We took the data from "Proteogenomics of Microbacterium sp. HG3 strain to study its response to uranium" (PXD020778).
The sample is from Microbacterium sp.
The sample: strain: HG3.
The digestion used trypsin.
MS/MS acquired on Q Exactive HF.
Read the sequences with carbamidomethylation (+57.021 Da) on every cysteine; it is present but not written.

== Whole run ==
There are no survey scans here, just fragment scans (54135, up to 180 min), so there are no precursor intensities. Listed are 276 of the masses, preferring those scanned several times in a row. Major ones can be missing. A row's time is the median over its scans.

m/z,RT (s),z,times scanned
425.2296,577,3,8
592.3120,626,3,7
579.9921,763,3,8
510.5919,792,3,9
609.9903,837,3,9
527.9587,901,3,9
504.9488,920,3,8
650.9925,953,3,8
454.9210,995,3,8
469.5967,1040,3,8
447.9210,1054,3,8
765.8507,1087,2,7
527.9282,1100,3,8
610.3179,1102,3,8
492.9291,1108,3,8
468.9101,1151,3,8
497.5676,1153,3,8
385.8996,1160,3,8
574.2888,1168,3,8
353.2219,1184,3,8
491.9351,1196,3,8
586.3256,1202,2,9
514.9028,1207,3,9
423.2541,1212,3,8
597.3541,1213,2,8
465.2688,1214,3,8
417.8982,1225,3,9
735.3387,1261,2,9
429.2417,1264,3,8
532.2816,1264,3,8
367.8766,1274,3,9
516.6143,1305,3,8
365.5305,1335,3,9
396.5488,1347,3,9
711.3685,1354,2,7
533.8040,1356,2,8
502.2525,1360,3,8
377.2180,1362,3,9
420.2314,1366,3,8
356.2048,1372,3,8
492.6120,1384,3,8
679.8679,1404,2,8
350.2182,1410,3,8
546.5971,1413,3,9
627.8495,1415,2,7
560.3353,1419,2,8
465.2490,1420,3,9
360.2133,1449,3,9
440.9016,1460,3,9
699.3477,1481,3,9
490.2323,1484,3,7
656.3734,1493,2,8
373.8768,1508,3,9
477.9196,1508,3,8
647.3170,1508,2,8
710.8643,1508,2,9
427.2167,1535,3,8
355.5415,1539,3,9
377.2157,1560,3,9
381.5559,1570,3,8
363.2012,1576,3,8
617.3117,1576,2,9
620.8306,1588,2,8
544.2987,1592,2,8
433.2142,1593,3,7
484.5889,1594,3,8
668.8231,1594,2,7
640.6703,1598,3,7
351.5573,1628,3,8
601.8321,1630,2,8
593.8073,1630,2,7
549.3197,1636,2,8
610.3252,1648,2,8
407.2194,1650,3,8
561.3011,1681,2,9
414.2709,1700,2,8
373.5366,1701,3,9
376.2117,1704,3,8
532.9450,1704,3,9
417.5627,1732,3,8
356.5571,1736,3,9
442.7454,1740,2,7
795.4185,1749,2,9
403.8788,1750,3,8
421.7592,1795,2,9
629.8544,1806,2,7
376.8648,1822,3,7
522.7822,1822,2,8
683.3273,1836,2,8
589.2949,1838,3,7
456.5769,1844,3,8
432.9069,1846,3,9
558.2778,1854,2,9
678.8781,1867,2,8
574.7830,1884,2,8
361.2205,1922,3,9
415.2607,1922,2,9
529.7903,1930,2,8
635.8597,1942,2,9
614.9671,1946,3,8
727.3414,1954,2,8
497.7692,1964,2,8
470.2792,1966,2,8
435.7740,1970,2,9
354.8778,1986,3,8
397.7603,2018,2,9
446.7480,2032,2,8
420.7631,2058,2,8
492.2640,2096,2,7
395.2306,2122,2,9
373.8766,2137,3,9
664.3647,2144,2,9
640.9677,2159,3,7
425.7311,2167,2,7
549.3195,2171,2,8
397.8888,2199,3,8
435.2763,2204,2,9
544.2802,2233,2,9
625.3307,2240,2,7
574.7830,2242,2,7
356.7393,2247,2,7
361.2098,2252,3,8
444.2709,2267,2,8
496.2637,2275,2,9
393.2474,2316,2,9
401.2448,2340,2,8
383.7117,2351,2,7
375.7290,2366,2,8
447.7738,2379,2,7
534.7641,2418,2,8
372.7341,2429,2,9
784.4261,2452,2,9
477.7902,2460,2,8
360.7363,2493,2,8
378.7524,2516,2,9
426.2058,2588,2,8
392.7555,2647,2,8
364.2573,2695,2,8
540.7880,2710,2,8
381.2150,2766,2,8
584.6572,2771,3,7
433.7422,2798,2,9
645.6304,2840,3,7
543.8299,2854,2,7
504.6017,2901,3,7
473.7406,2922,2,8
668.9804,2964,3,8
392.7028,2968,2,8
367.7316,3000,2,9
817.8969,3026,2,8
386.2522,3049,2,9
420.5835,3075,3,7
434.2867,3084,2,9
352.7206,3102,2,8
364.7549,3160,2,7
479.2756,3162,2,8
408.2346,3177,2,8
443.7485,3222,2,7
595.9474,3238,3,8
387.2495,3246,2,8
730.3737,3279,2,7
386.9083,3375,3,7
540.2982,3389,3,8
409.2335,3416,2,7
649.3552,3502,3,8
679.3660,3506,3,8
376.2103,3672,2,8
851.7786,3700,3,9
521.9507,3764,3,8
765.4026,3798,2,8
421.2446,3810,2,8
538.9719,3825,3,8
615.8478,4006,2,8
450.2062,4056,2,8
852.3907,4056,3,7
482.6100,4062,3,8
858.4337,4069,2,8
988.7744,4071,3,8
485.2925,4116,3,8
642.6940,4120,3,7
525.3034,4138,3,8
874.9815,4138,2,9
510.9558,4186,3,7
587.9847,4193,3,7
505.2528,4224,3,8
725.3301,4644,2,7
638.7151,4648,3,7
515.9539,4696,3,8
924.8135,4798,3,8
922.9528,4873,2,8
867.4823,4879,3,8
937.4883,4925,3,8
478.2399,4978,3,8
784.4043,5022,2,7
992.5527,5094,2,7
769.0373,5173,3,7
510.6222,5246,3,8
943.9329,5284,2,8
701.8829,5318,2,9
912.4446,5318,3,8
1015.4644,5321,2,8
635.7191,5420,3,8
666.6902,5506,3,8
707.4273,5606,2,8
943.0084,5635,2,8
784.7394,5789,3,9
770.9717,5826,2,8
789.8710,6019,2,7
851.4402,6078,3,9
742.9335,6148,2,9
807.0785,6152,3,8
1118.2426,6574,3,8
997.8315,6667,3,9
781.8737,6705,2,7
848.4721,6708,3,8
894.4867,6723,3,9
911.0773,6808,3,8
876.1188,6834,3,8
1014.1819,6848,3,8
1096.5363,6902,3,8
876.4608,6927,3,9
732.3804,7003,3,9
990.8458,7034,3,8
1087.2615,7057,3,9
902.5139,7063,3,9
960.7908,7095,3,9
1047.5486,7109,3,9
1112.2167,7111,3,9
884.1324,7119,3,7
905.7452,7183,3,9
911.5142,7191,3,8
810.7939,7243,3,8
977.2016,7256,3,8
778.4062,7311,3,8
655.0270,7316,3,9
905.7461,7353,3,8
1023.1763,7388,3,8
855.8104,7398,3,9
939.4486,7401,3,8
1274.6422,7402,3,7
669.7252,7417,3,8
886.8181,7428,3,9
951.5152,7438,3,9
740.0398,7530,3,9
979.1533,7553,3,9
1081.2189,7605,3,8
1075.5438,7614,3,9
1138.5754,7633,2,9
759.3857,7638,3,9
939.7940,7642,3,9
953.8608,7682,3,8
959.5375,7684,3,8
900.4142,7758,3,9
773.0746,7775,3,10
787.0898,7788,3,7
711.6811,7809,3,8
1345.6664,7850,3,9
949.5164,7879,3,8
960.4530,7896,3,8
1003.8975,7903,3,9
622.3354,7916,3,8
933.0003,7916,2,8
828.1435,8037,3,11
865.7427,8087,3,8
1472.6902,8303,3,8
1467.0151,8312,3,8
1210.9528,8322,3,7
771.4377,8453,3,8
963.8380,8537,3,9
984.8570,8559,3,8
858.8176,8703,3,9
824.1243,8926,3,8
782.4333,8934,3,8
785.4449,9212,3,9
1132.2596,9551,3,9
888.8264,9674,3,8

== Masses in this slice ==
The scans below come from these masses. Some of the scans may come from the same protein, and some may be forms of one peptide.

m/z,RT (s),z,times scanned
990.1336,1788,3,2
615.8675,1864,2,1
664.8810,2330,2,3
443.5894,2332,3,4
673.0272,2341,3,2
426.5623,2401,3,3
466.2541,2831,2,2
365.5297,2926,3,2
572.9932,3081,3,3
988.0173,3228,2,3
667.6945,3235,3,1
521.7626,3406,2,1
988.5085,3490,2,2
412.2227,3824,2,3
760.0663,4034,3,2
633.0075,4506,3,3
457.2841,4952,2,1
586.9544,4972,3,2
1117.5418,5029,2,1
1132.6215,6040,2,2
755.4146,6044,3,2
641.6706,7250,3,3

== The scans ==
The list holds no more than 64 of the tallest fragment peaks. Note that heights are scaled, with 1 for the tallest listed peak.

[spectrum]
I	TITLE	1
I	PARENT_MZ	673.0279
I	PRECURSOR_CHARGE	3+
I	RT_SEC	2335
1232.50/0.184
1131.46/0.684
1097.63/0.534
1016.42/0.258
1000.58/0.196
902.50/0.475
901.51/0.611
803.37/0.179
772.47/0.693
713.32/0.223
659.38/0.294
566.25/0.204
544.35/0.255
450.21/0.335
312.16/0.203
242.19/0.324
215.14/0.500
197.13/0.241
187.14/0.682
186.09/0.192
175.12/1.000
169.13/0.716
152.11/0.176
Interpreted peaks: y1 +R = 175.12, y2^2 +K = 152.11, y4 +QL = 544.35, y5 +D = 659.38, y6 +I = 772.47, y7 +E = 901.51, y8 +V = 1000.58, y9 +P = 1097.63, b2 +LK = 242.19, internal PV-CO = 169.13, internal PV = 197.13
Candidates, best first: {"LKM[+15.9949]EIDSSPVEIDQLKR": "very high, 99%"}

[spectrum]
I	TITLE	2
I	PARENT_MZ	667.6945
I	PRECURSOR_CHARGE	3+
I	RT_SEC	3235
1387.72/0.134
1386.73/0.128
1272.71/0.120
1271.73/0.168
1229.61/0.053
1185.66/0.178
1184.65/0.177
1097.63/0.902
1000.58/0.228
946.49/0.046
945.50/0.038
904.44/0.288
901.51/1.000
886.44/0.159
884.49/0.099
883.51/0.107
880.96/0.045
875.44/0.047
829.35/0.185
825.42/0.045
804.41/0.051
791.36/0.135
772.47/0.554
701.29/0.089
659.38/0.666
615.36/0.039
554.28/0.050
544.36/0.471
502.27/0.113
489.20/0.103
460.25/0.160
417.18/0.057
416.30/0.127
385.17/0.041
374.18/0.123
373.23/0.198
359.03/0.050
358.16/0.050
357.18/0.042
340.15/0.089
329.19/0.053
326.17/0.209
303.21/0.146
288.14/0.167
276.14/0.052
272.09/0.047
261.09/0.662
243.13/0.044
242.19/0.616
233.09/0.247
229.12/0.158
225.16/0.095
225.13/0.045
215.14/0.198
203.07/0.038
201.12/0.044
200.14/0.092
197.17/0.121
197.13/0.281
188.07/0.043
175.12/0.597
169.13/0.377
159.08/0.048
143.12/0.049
Relative to scan 1, the neutral mass is about 16.00 Da lighter. Recurring here: that scan's b2, y1, y4, y5, y6, y7, y8 and y9.
Interpreted peaks: y1 +R = 175.12, y2 +K = 303.21, y3 +L = 416.30, y4 +Q = 544.36, y5 +D = 659.38, y6 +I = 772.47, y7 +E = 901.51, y8 +V = 1000.58, y9 +P = 1097.63, y10 +S = 1184.65, y12 +DS = 1386.73, b2 +LK = 242.19, b3 +M = 373.23, b4 +E = 502.27, b5 +I = 615.36, b8 +DSS = 904.44, b11 +PVE = 1229.61, y3-NH3^2 = 200.14, y7-H2O = 883.51, y7-NH3 = 884.49, b2-NH3 = 225.16, b6-NH3^2 = 357.18, b8-H2O = 886.44, internal PV-CO = 169.13, internal PV = 197.13, internal ID-CO = 201.12, internal DS = 203.07, internal EI-CO = 215.14, internal EI-H2O = 225.13, internal ID = 229.12, internal ME-CO = 233.09, internal EI = 243.13, internal ME = 261.09, internal PVE = 326.17, internal EID-H2O = 340.15, internal EID = 358.16, internal MEI = 374.18, internal MEID = 489.20, y10 iso1 = 1185.66, y12 iso1 = 1387.72
Candidates, best first: {"LKMEIDSSPVEIDQLKR": "very high, 99%"}

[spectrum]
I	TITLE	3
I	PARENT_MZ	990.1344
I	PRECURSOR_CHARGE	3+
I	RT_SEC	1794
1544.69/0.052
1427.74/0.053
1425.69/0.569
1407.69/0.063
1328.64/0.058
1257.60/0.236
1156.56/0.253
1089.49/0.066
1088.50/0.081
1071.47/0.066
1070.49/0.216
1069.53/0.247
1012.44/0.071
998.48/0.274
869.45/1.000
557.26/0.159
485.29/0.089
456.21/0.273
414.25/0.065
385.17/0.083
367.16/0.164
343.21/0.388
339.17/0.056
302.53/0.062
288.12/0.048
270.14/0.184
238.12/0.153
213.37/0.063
Interpreted peaks: y3 +PAR = 343.21, y4 +A = 414.25, y5 +A = 485.29, y9 = 869.45, y10 +E = 998.48, y11 +A = 1069.53, y12 +S = 1156.56, y13 +T = 1257.60, y14 +A = 1328.64, y15 +P = 1425.69, b10 = 1088.50, y15-H2O = 1407.69, b10-H2O = 1070.49, b10-NH3 = 1071.47, internal PAT = 270.14, internal ASE = 288.12, internal PASE = 385.17, internal PASEA = 456.21, internal PATSAE = 557.26
Candidates, best first: {"LSETQNEQSAPASEAPATSAEPTGEAAPAR": "high, 90%"}

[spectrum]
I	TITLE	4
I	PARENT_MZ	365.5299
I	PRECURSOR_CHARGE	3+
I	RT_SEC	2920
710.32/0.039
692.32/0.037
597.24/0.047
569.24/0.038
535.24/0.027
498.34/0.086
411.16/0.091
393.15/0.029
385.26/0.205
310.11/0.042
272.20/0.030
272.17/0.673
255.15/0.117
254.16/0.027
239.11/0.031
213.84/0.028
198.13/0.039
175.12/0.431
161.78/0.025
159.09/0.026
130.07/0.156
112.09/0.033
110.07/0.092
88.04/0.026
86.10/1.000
Interpreted peaks: y1 +R = 175.12, y2 +P = 272.17, y3 +L = 385.26, y4 +L = 498.34, b3 +DGH = 310.11, b4 +T = 411.16, b5 +W = 597.24, b6 +L = 710.32, y2-H2O = 254.16, y2-NH3 = 255.15, b4-H2O = 393.15, b6-H2O = 692.32, a1 = 88.04, a5 = 569.24, internal HT = 239.11, imm. L/I = 86.10, imm. H = 110.07, imm. R-NH3 = 112.09, imm. W = 159.09
Candidates, best first: {"DGHTWLLPR": "very high, 99%"}

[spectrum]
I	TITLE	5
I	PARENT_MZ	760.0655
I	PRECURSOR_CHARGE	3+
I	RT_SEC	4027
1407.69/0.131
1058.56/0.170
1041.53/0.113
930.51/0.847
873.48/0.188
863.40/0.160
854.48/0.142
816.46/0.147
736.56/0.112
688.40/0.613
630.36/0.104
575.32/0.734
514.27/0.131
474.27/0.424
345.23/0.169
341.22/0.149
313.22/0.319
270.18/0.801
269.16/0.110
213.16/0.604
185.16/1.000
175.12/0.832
Interpreted peaks: y1 +R = 175.12, y3 +AV = 345.23, y4 +E = 474.27, y5 +T = 575.32, y6 +L = 688.40, y7 +Q = 816.46, y8 +G = 873.48, y9 +G = 930.51, y10 +Q = 1058.56, y13 +GYE = 1407.69, b2 +LV = 213.16, b3 +G = 270.18, b4 +A = 341.22, y10-NH3 = 1041.53, a2 = 185.16, a4 = 313.22
Candidates, best first: {"LVGAPPGYIGYEQGGQLTEAVR picked at isotope +3": "very high, 99%"}

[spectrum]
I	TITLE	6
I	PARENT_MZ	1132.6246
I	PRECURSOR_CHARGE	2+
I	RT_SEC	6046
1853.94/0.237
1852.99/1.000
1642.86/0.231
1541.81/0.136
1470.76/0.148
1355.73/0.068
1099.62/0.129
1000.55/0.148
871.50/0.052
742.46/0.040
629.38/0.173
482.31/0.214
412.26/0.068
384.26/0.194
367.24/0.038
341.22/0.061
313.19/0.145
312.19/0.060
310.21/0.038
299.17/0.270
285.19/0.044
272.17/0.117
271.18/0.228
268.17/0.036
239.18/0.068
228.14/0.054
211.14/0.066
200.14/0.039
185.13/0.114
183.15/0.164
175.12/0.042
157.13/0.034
Interpreted peaks: y1 +R = 175.12, y2 +P = 272.17, y4 +PL = 482.31, y5 +F = 629.38, y6 +I = 742.46, y7 +E = 871.50, y8 +E = 1000.55, y9 +V = 1099.62, y11 +QQ = 1355.73, y12 +D = 1470.76, y13 +A = 1541.81, y14 +T = 1642.86, y16 +PI = 1852.99, b2 +IA = 185.13, b4 +AG = 313.19, b5 +V = 412.26, a2 = 157.13, a4 = 285.19, a5 = 384.26, internal PI-CO = 183.15, internal QV-CO = 200.14, internal PI = 211.14, internal QV = 228.14, internal AAGV = 299.17, internal PIT = 312.19, internal GVPI = 367.24
Candidates, best first: {"IAAGVPITADQQVEEIFPLPR": "high, 90%"}

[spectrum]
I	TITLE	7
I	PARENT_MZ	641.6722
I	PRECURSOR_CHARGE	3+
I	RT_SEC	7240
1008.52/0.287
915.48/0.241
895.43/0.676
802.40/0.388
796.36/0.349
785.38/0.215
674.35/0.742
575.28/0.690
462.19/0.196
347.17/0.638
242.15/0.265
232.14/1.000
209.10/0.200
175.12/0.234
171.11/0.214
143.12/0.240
Interpreted peaks: y1 +R = 175.12, y2 +G = 232.14, y3 +D = 347.17, y4 +D = 462.19, y5 +L = 575.28, y6 +V = 674.35, y7 +Q = 802.40, y8 +L = 915.48, b2 +AH = 209.10, b7 = 796.36, b8 +V = 895.43, b9 +L = 1008.52, y7-NH3 = 785.38, internal LQ = 242.15
Candidates, best first: {"AHPEVFDVLLQVLDDGR": "very high, 99%"}

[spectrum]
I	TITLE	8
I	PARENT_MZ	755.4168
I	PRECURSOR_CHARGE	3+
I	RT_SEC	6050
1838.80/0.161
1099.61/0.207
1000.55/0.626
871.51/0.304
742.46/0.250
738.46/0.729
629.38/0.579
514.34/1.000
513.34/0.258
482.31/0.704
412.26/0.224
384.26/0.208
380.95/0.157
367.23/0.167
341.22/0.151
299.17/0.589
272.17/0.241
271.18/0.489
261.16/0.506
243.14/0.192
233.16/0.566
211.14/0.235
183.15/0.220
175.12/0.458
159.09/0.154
Same neutral mass as scan 6, at another charge and at about the same time. Recurring here: that scan's y1, y2, y4, y5, y6, y7, y8 and y9.
Interpreted peaks: y1 +R = 175.12, y2 +P = 272.17, y4 +PL = 482.31, y5 +F = 629.38, y6 +I = 742.46, y7 +E = 871.51, y8 +E = 1000.55, y9 +V = 1099.61, b5 = 412.26, a5 = 384.26, internal AAGV = 299.17, internal GVPI = 367.23
Candidates, best first: {"IAAGVPITADQQVEEIFPLPR": "high, 90%"}

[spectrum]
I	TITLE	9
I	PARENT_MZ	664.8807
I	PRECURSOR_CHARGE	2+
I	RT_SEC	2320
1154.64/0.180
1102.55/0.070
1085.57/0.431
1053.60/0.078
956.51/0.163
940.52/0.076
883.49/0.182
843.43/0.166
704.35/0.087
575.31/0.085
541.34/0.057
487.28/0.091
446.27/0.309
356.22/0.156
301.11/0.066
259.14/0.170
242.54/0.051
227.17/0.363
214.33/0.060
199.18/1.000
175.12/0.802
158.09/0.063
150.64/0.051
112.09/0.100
Interpreted peaks: y1 +R = 175.12, y4 +GLT = 446.27, y5 +E = 575.31, y6 +E = 704.35, y8^2 +LR = 487.28, b2 +LI = 227.17, b3 +E = 356.22, b7 = 883.49, b8 +G = 940.52, b9 +L = 1053.60, b10 +T = 1154.64, y1-NH3 = 158.09, y2-NH3 = 259.14, y7-NH3 = 843.43, y8-NH3 = 956.51, y9-NH3 = 1085.57, a2 = 199.18, imm. R-NH3 = 112.09
Candidates, best first: {"LIELREEGLTR": "very high, 99%"}

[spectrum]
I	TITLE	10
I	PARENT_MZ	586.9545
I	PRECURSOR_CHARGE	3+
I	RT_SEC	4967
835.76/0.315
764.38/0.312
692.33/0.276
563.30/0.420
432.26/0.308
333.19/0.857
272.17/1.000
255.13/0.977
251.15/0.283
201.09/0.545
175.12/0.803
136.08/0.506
Interpreted peaks: y1 +R = 175.12, y3 +SA = 333.19, y4 +V = 432.26, y5 +M = 563.30, y6 +E = 692.33, b2 +LH = 251.15, internal AE = 201.09
Candidates, best first: {"LHWDETTLAEMVSAR": "high, 90%"}

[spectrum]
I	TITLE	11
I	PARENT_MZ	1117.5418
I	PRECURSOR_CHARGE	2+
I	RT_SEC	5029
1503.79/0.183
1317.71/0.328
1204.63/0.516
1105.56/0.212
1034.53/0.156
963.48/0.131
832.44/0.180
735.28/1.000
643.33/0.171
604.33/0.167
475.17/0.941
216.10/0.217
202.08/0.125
Interpreted peaks: y6 = 604.33, y8 +LD = 832.44, y9 +M = 963.48, y10 +A = 1034.53, y11 +A = 1105.56, y12 +V = 1204.63, y13 +I = 1317.71, y15 +GE = 1503.79, b2 +SQ = 216.10, internal NS = 202.08
Candidates, best first: {"SQNSAENGEIVAAMLDGEATVK": "high, 90%"}

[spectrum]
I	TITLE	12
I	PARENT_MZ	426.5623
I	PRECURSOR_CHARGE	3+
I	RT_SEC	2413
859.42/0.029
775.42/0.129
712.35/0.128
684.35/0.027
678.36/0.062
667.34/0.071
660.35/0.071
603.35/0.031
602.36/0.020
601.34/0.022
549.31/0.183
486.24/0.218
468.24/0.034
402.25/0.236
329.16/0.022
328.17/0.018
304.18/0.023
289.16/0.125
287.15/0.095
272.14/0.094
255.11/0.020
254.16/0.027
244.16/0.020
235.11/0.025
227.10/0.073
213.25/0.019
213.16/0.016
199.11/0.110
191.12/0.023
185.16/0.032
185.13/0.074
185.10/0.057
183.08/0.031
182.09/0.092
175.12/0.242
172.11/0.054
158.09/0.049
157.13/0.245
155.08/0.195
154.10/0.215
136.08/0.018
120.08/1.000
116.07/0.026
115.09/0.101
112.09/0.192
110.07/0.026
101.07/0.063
Interpreted peaks: y1 +R = 175.12, y2 +N = 289.16, y3 +L = 402.25, y4 +F = 549.31, y5 +E = 678.36, y6 +P = 775.42, y1-NH3 = 158.09, y2-NH3 = 272.14, y5-H2O = 660.35, b2-H2O = 182.09, b2-NH3 = 183.08, b3-H2O = 329.16, b4-NH3 = 486.24, b6-NH3 = 712.35, b7-NH3 = 859.42, a1 = 101.07, a2 = 172.11, internal PE-CO = 199.11, internal PE = 227.10, internal RP = 254.16, internal FR = 304.18, imm. R-NH3 = 112.09, imm. F = 120.08
Candidates, best first: {"QAFRPEFLNR": "very high, 99%"}

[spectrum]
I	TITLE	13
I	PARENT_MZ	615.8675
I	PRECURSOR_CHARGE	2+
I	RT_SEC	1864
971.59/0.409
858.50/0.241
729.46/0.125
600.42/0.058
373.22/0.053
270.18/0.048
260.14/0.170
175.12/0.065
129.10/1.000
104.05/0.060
Interpreted peaks: y1 +R = 175.12, y5 = 600.42, y6 +E = 729.46, y7 +E = 858.50, y8 +L = 971.59, b2 +MK = 260.14, b3 +L = 373.22, imm. M = 104.05
Candidates, best first: {"MKLEELALKR": "very high, 99%"}

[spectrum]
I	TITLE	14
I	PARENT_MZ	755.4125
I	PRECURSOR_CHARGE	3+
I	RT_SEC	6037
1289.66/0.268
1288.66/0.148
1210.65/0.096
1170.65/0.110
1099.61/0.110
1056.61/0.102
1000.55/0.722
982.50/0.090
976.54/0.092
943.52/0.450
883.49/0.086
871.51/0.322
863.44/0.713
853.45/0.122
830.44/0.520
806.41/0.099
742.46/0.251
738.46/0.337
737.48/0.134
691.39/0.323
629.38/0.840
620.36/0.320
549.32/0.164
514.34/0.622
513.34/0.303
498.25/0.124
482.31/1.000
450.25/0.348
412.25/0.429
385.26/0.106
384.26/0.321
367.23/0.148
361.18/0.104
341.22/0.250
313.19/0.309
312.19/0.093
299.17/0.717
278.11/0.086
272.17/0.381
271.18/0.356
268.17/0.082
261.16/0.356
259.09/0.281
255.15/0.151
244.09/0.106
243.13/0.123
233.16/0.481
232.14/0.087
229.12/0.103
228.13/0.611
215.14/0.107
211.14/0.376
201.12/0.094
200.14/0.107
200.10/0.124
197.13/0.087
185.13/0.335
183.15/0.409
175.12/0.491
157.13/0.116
The same precursor as scan 8 and at about the same time. The peaks in common include scan 8's y1, y2, y4, y5, y6, y7, y8 and y9.
Interpreted peaks: y1 +R = 175.12, y2 +P = 272.17, y3 +L = 385.26, y4 +P = 482.31, y5 +F = 629.38, y6 +I = 742.46, y7 +E = 871.51, y8 +E = 1000.55, y9 +V = 1099.61, y17^2 = 976.54, b2 +IA = 185.13, b4 +AG = 313.19, b5 +V = 412.25, y2-NH3 = 255.15, y10-NH3 = 1210.65, a2 = 157.13, a5 = 384.26, internal AAG = 200.10, internal AGV = 228.13, internal AAGV = 299.17, internal PIT = 312.19, internal GVPI = 367.23, internal PITAD = 498.25
Candidates, best first: {"IAAGVPITADQQVEEIFPLPR": "very high, 99%"}
Looks chimeric with: YNQLLRIEEELGDAAVFAGR (3+), giving y2 = 232.14, b2 = 278.11, y4 = 450.25, y5 = 549.32, y6 = 620.36, y7 = 691.39, y9 = 863.44, b10 = 1288.66

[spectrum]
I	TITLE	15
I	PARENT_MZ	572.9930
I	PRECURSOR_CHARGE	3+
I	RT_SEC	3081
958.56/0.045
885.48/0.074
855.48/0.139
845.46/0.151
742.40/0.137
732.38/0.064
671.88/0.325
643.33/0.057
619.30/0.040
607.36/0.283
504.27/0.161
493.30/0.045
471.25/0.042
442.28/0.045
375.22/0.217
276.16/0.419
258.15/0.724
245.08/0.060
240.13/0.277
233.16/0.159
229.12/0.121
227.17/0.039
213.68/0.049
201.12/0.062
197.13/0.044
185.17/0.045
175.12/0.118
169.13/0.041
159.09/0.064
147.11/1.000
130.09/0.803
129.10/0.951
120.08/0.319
Interpreted peaks: y1 +K = 147.11, y2 +E = 276.16, y3 +V = 375.22, y4 +E = 504.27, y5 +D = 619.30, y6 +L = 732.38, y7 +L = 845.46, b8^2 = 493.30, b10^2 +LD = 607.36, b11^2 +E = 671.88, y1-H2O = 129.10, y1-NH3 = 130.09, y2-H2O = 258.15, b5-NH3 = 643.33, b6-NH3 = 742.40, b7-NH3 = 855.48, internal LD-CO = 201.12, internal IL = 227.17, internal LD = 229.12, internal DE = 245.08, internal LLDE = 471.25
Candidates, best first: {"RRPYSVILLDEVEK": "very high, 99%"}

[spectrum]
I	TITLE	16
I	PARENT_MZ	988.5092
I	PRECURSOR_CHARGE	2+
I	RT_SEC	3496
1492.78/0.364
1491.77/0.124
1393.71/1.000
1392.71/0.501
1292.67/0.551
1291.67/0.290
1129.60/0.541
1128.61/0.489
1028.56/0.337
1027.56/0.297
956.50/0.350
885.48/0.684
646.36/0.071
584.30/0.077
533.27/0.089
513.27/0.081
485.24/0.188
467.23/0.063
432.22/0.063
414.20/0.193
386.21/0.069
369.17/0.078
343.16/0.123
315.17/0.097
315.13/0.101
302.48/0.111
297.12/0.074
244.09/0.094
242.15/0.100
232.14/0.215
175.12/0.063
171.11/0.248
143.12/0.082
Interpreted peaks: y1 +R = 175.12, y2 +G = 232.14, y4 +AE = 432.22, y5 +T = 533.27, y6 +L = 646.36, y9 +PAA = 885.48, y10 +A = 956.50, y11 +A = 1027.56, y12 +T = 1128.61, y13 +Y = 1291.67, y14 +T = 1392.71, y15 +V = 1491.77, b2 +VA = 171.11, b3 +A = 242.15, b5 +N[+0.9840]G = 414.20, b6 +A = 485.24, b7 +V = 584.30, b6-H2O = 467.23, a2 = 143.12, internal AN[+0.9840]G = 244.09, internal AAN[+0.9840]G = 315.13, internal N[+0.9840]GAV = 343.16, y11 iso1 = 1028.56, y12 iso1 = 1129.60
Candidates, best first: {"VAAN[+0.9840]GAVTYTAAPAALTAEGR": "high, 95%"}

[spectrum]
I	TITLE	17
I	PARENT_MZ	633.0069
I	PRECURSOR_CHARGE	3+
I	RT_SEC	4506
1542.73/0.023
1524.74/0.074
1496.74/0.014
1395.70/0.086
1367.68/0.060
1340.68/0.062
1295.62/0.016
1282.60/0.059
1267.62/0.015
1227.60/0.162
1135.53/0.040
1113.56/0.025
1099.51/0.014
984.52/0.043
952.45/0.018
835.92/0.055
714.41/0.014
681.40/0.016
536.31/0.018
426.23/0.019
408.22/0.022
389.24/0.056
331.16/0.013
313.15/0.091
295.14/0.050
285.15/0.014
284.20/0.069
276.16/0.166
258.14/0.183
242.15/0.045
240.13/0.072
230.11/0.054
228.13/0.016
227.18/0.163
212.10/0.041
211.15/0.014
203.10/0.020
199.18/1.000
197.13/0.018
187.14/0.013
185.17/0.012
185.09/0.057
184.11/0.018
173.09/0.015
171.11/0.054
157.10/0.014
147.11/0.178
Interpreted peaks: y1 +K = 147.11, y2 +E = 276.16, y3 +I = 389.24, y4 +F = 536.31, y7 +YRE = 984.52, y8 +E = 1113.56, y9 +N = 1227.60, y10 +L = 1340.68, y14^2 = 835.92, b2 +LI = 227.18, b3 +G = 284.20, y2-H2O = 258.14, a2 = 199.18, internal IG = 171.11, internal AT = 173.09, internal TT-H2O = 185.09, internal TT = 203.10, internal GAT-H2O = 212.10, internal LN = 228.13, internal GAT = 230.11, internal IGA = 242.15, internal GATT = 331.16
Candidates, best first: {"LIGATTLNEYREFIEK": "very high, 99%"}

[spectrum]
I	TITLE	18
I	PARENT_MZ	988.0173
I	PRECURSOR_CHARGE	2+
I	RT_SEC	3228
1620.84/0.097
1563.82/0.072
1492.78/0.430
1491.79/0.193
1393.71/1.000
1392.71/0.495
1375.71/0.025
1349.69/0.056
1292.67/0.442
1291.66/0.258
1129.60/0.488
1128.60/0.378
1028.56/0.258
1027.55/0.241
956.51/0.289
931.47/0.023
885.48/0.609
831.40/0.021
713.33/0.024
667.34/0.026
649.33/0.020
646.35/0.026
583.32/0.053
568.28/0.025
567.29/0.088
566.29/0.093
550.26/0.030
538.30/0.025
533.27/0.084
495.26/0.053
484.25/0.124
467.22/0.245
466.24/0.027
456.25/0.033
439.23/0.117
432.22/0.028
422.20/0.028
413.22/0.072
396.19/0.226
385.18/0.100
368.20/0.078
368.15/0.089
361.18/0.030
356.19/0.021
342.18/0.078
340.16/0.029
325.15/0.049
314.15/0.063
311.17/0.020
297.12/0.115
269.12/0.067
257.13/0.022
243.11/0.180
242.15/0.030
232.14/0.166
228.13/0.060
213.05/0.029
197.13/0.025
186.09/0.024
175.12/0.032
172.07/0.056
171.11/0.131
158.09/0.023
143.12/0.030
Compared with scan 16, this peptide measures about 0.98 Da lighter. Recurring here: that scan's y6, y9, y10, y11, y12, y13, y14 and y15. Moved by the same mass: that scan's b5 to 413.22, b6 to 484.25, b7 to 583.32.
Interpreted peaks: y1 +R = 175.12, y2 +G = 232.14, y3 +E = 361.18, y4 +A = 432.22, y5 +T = 533.27, y6 +L = 646.35, y9 +PAA = 885.48, y10 +A = 956.51, y11 +A = 1027.55, y12 +T = 1128.60, y13 +Y = 1291.66, y14 +T = 1392.71, y15 +V = 1491.79, b2 +VA = 171.11, b3 +A = 242.15, b4 +N = 356.19, b5 +G = 413.22, b6 +A = 484.25, b7 +V = 583.32, y1-NH3 = 158.09, b5-NH3 = 396.19, b6-H2O = 466.24, b6-NH3 = 467.22, b7-NH3 = 566.29, b8-NH3 = 667.34, a2 = 143.12, a6 = 456.25, internal NG = 172.07, internal AN = 186.09, internal GAV = 228.13, internal ANG = 243.11, internal AAN = 257.13, internal AAPA = 311.17, internal AANG = 314.15, internal NGAV = 342.18, y11 iso1 = 1028.56, y12 iso1 = 1129.60
Candidates, best first: {"VAANGAVTYTAAPAALTAEGR": "very high, 99%"}

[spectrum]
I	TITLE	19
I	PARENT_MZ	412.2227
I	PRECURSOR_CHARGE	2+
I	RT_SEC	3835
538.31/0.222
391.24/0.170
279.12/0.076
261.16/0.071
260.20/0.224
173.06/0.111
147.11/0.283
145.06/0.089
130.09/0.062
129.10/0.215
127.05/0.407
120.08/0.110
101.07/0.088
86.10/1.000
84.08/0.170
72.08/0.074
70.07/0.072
Interpreted peaks: y1 +K = 147.11, y2 +L = 260.20, y3 +M = 391.24, y4 +F = 538.31, b2 +GD = 173.06, y1-H2O = 129.10, y1-NH3 = 130.09, a2 = 145.06, internal LF = 261.16, internal FM = 279.12, imm. K-NH3 = 84.08, imm. L/I = 86.10, imm. F = 120.08
Candidates, best first: {"GDLFMLK": "very high, 99%"}

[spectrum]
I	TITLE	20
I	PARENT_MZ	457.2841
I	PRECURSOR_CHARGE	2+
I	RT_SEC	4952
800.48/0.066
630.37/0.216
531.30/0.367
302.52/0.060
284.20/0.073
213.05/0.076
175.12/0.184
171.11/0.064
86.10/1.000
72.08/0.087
Interpreted peaks: y1 +R = 175.12, y4 +GWL = 531.30, y5 +V = 630.37, y7 +GL = 800.48, b2 +LG = 171.11, b3 +L = 284.20, imm. V = 72.08, imm. L/I = 86.10
Candidates, best first: {"LGLVGWLR": "very high, 99%"}

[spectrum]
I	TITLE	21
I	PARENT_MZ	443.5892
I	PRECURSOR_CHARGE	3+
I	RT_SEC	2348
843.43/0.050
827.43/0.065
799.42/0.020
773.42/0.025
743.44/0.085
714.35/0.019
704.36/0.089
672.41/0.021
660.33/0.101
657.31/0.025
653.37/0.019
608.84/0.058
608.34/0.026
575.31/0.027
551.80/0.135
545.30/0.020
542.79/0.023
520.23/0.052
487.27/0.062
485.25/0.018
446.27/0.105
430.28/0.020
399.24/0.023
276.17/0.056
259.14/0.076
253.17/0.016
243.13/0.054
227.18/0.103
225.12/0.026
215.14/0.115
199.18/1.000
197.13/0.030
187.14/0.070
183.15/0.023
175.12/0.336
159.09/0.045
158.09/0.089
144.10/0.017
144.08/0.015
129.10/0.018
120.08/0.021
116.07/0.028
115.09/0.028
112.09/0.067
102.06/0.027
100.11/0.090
The same neutral mass as scan 9, in a different charge state and at about the same time. Recurring here: scan 9's b2, y1, y4, y5, y6 and y8^2.
Interpreted peaks: y1 +R = 175.12, y2 +T = 276.17, y4 +GL = 446.27, y5 +E = 575.31, y6 +E = 704.36, y8^2 +LR = 487.27, y9^2 +E = 551.80, y10^2 +I = 608.34, b2 +LI = 227.18, y1-NH3 = 158.09, y2-NH3 = 259.14, y7-NH3 = 843.43, y9-H2O^2 = 542.79, a2 = 199.18, internal LT-CO = 187.14, internal LT-H2O = 197.13, internal LT = 215.14, internal IE-H2O = 225.12, internal IE = 243.13, internal ELR = 399.24, imm. E = 102.06, imm. R-NH3 = 112.09
Candidates, best first: {"LIELREEGLTR": "very high, 99%"}

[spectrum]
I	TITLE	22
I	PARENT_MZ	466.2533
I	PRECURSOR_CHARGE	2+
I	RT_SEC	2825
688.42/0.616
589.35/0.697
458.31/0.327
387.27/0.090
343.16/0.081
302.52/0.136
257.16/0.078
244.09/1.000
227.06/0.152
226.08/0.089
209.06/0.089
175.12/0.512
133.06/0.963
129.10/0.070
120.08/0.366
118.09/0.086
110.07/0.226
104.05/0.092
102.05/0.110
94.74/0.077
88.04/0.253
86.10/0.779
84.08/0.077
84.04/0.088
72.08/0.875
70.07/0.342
Interpreted peaks: y1 +R = 175.12, y3 +LV = 387.27, y4 +A = 458.31, y5 +M = 589.35, y6 +V = 688.42, b2 +DQ = 244.09, b3 +V = 343.16, y2-NH3 = 257.16, b2-H2O = 226.08, b2-NH3 = 227.06, a1 = 88.04, imm. V = 72.08, imm. Q-NH3 = 84.04, imm. L/I = 86.10, imm. M = 104.05
Candidates, best first: {"DQVMALVR": "very high, 99%"}

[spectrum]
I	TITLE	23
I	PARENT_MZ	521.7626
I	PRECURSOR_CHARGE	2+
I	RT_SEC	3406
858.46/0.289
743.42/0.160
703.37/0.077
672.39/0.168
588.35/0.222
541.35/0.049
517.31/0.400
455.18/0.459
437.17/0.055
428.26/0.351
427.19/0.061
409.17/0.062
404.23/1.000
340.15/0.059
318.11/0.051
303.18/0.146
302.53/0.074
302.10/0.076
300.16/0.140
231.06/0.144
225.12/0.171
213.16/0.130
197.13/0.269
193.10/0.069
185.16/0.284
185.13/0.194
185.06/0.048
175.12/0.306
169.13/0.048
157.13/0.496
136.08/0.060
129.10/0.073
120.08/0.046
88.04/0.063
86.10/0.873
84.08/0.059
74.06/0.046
Interpreted peaks: y1 +R = 175.12, y2 +Q = 303.18, y3 +T = 404.23, y4 +I = 517.31, y5 +A = 588.35, y6 +D = 703.37, b2 +[-17.0265]-QL = 225.12, b3 +D = 340.15, b4 +D = 455.18, b4-H2O = 437.17, a2 = 197.13, a4 = 427.19, internal DD = 231.06, imm. T = 74.06, imm. L/I = 86.10, imm. D = 88.04
Candidates, best first: {"[-17.0265]-QLDDAITQR": "very high, 99%"}
Looks chimeric with: AIDAMIPVGR (2+), giving b2 = 185.13, b3 = 300.16, y4 = 428.26, y5 = 541.35, y6 = 672.39, y7 = 743.42, y8 = 858.46

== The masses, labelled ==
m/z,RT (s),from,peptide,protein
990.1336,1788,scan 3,LSETQNEQSAPASEAPATSAEPTGEAAPAR,-
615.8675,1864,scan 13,MKLEELALKR,AAA domain-containing protein (A0AAD3ZYJ2)
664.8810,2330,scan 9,LIELREEGLTR,-
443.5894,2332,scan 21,LIELREEGLTR,-
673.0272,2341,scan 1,LKM[+15.9949]EIDSSPVEIDQLKR,AAA domain-containing protein (A0AAD3ZYJ2)
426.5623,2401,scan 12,QAFRPEFLNR,AAA domain-containing protein (A0AAD3ZYJ2)
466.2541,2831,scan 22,DQVMALVR,AAA domain-containing protein (A0AAD3ZYJ2)
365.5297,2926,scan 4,DGHTWLLPR,lexA
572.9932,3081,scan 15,RRPYSVILLDEVEK,AAA domain-containing protein (A0AAD3ZYJ2)
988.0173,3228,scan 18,VAANGAVTYTAAPAALTAEGR,-
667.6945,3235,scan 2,LKMEIDSSPVEIDQLKR,AAA domain-containing protein (A0AAD3ZYJ2)
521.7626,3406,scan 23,[-17.0265]-QLDDAITQR,AAA domain-containing protein (A0AAD3ZYJ2)
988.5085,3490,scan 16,VAAN[+0.9840]GAVTYTAAPAALTAEGR,-
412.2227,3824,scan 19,GDLFMLK,lexA
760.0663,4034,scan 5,LVGAPPGYIGYEQGGQLTEAVR picked at isotope +3,a variant or close relative of AAA domain-containing protein (A0AAD3ZYJ2)
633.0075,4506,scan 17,LIGATTLNEYREFIEK,AAA domain-containing protein (A0AAD3ZYJ2)
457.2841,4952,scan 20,LGLVGWLR,-
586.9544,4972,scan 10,LHWDETTLAEMVSAR,-
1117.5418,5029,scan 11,SQNSAENGEIVAAMLDGEATVK,lexA
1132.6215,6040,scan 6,IAAGVPITADQQVEEIFPLPR,lexA
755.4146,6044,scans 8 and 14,IAAGVPITADQQVEEIFPLPR,lexA
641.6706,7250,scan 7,AHPEVFDVLLQVLDDGR,AAA domain-containing protein (A0AAD3ZYJ2)

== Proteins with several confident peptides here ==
- Scans 1, 2, 5, 7, 12, 13, 15, 17, 22 and 23: 9 peptides of AAA domain-containing protein (F6W70_00990, A0AAD3ZYJ2, Microbacterium maritypicum) or of its close relatives.
- Scans 4, 6, 8, 11, 14 and 19: 4 peptides of Transcriptional repressor LexA (lexA, A0ACD4BA05, Microbacterium maritypicum). These scans cover residues 115-135, 141-147, 168-189 and 195-203 of its 228 residues.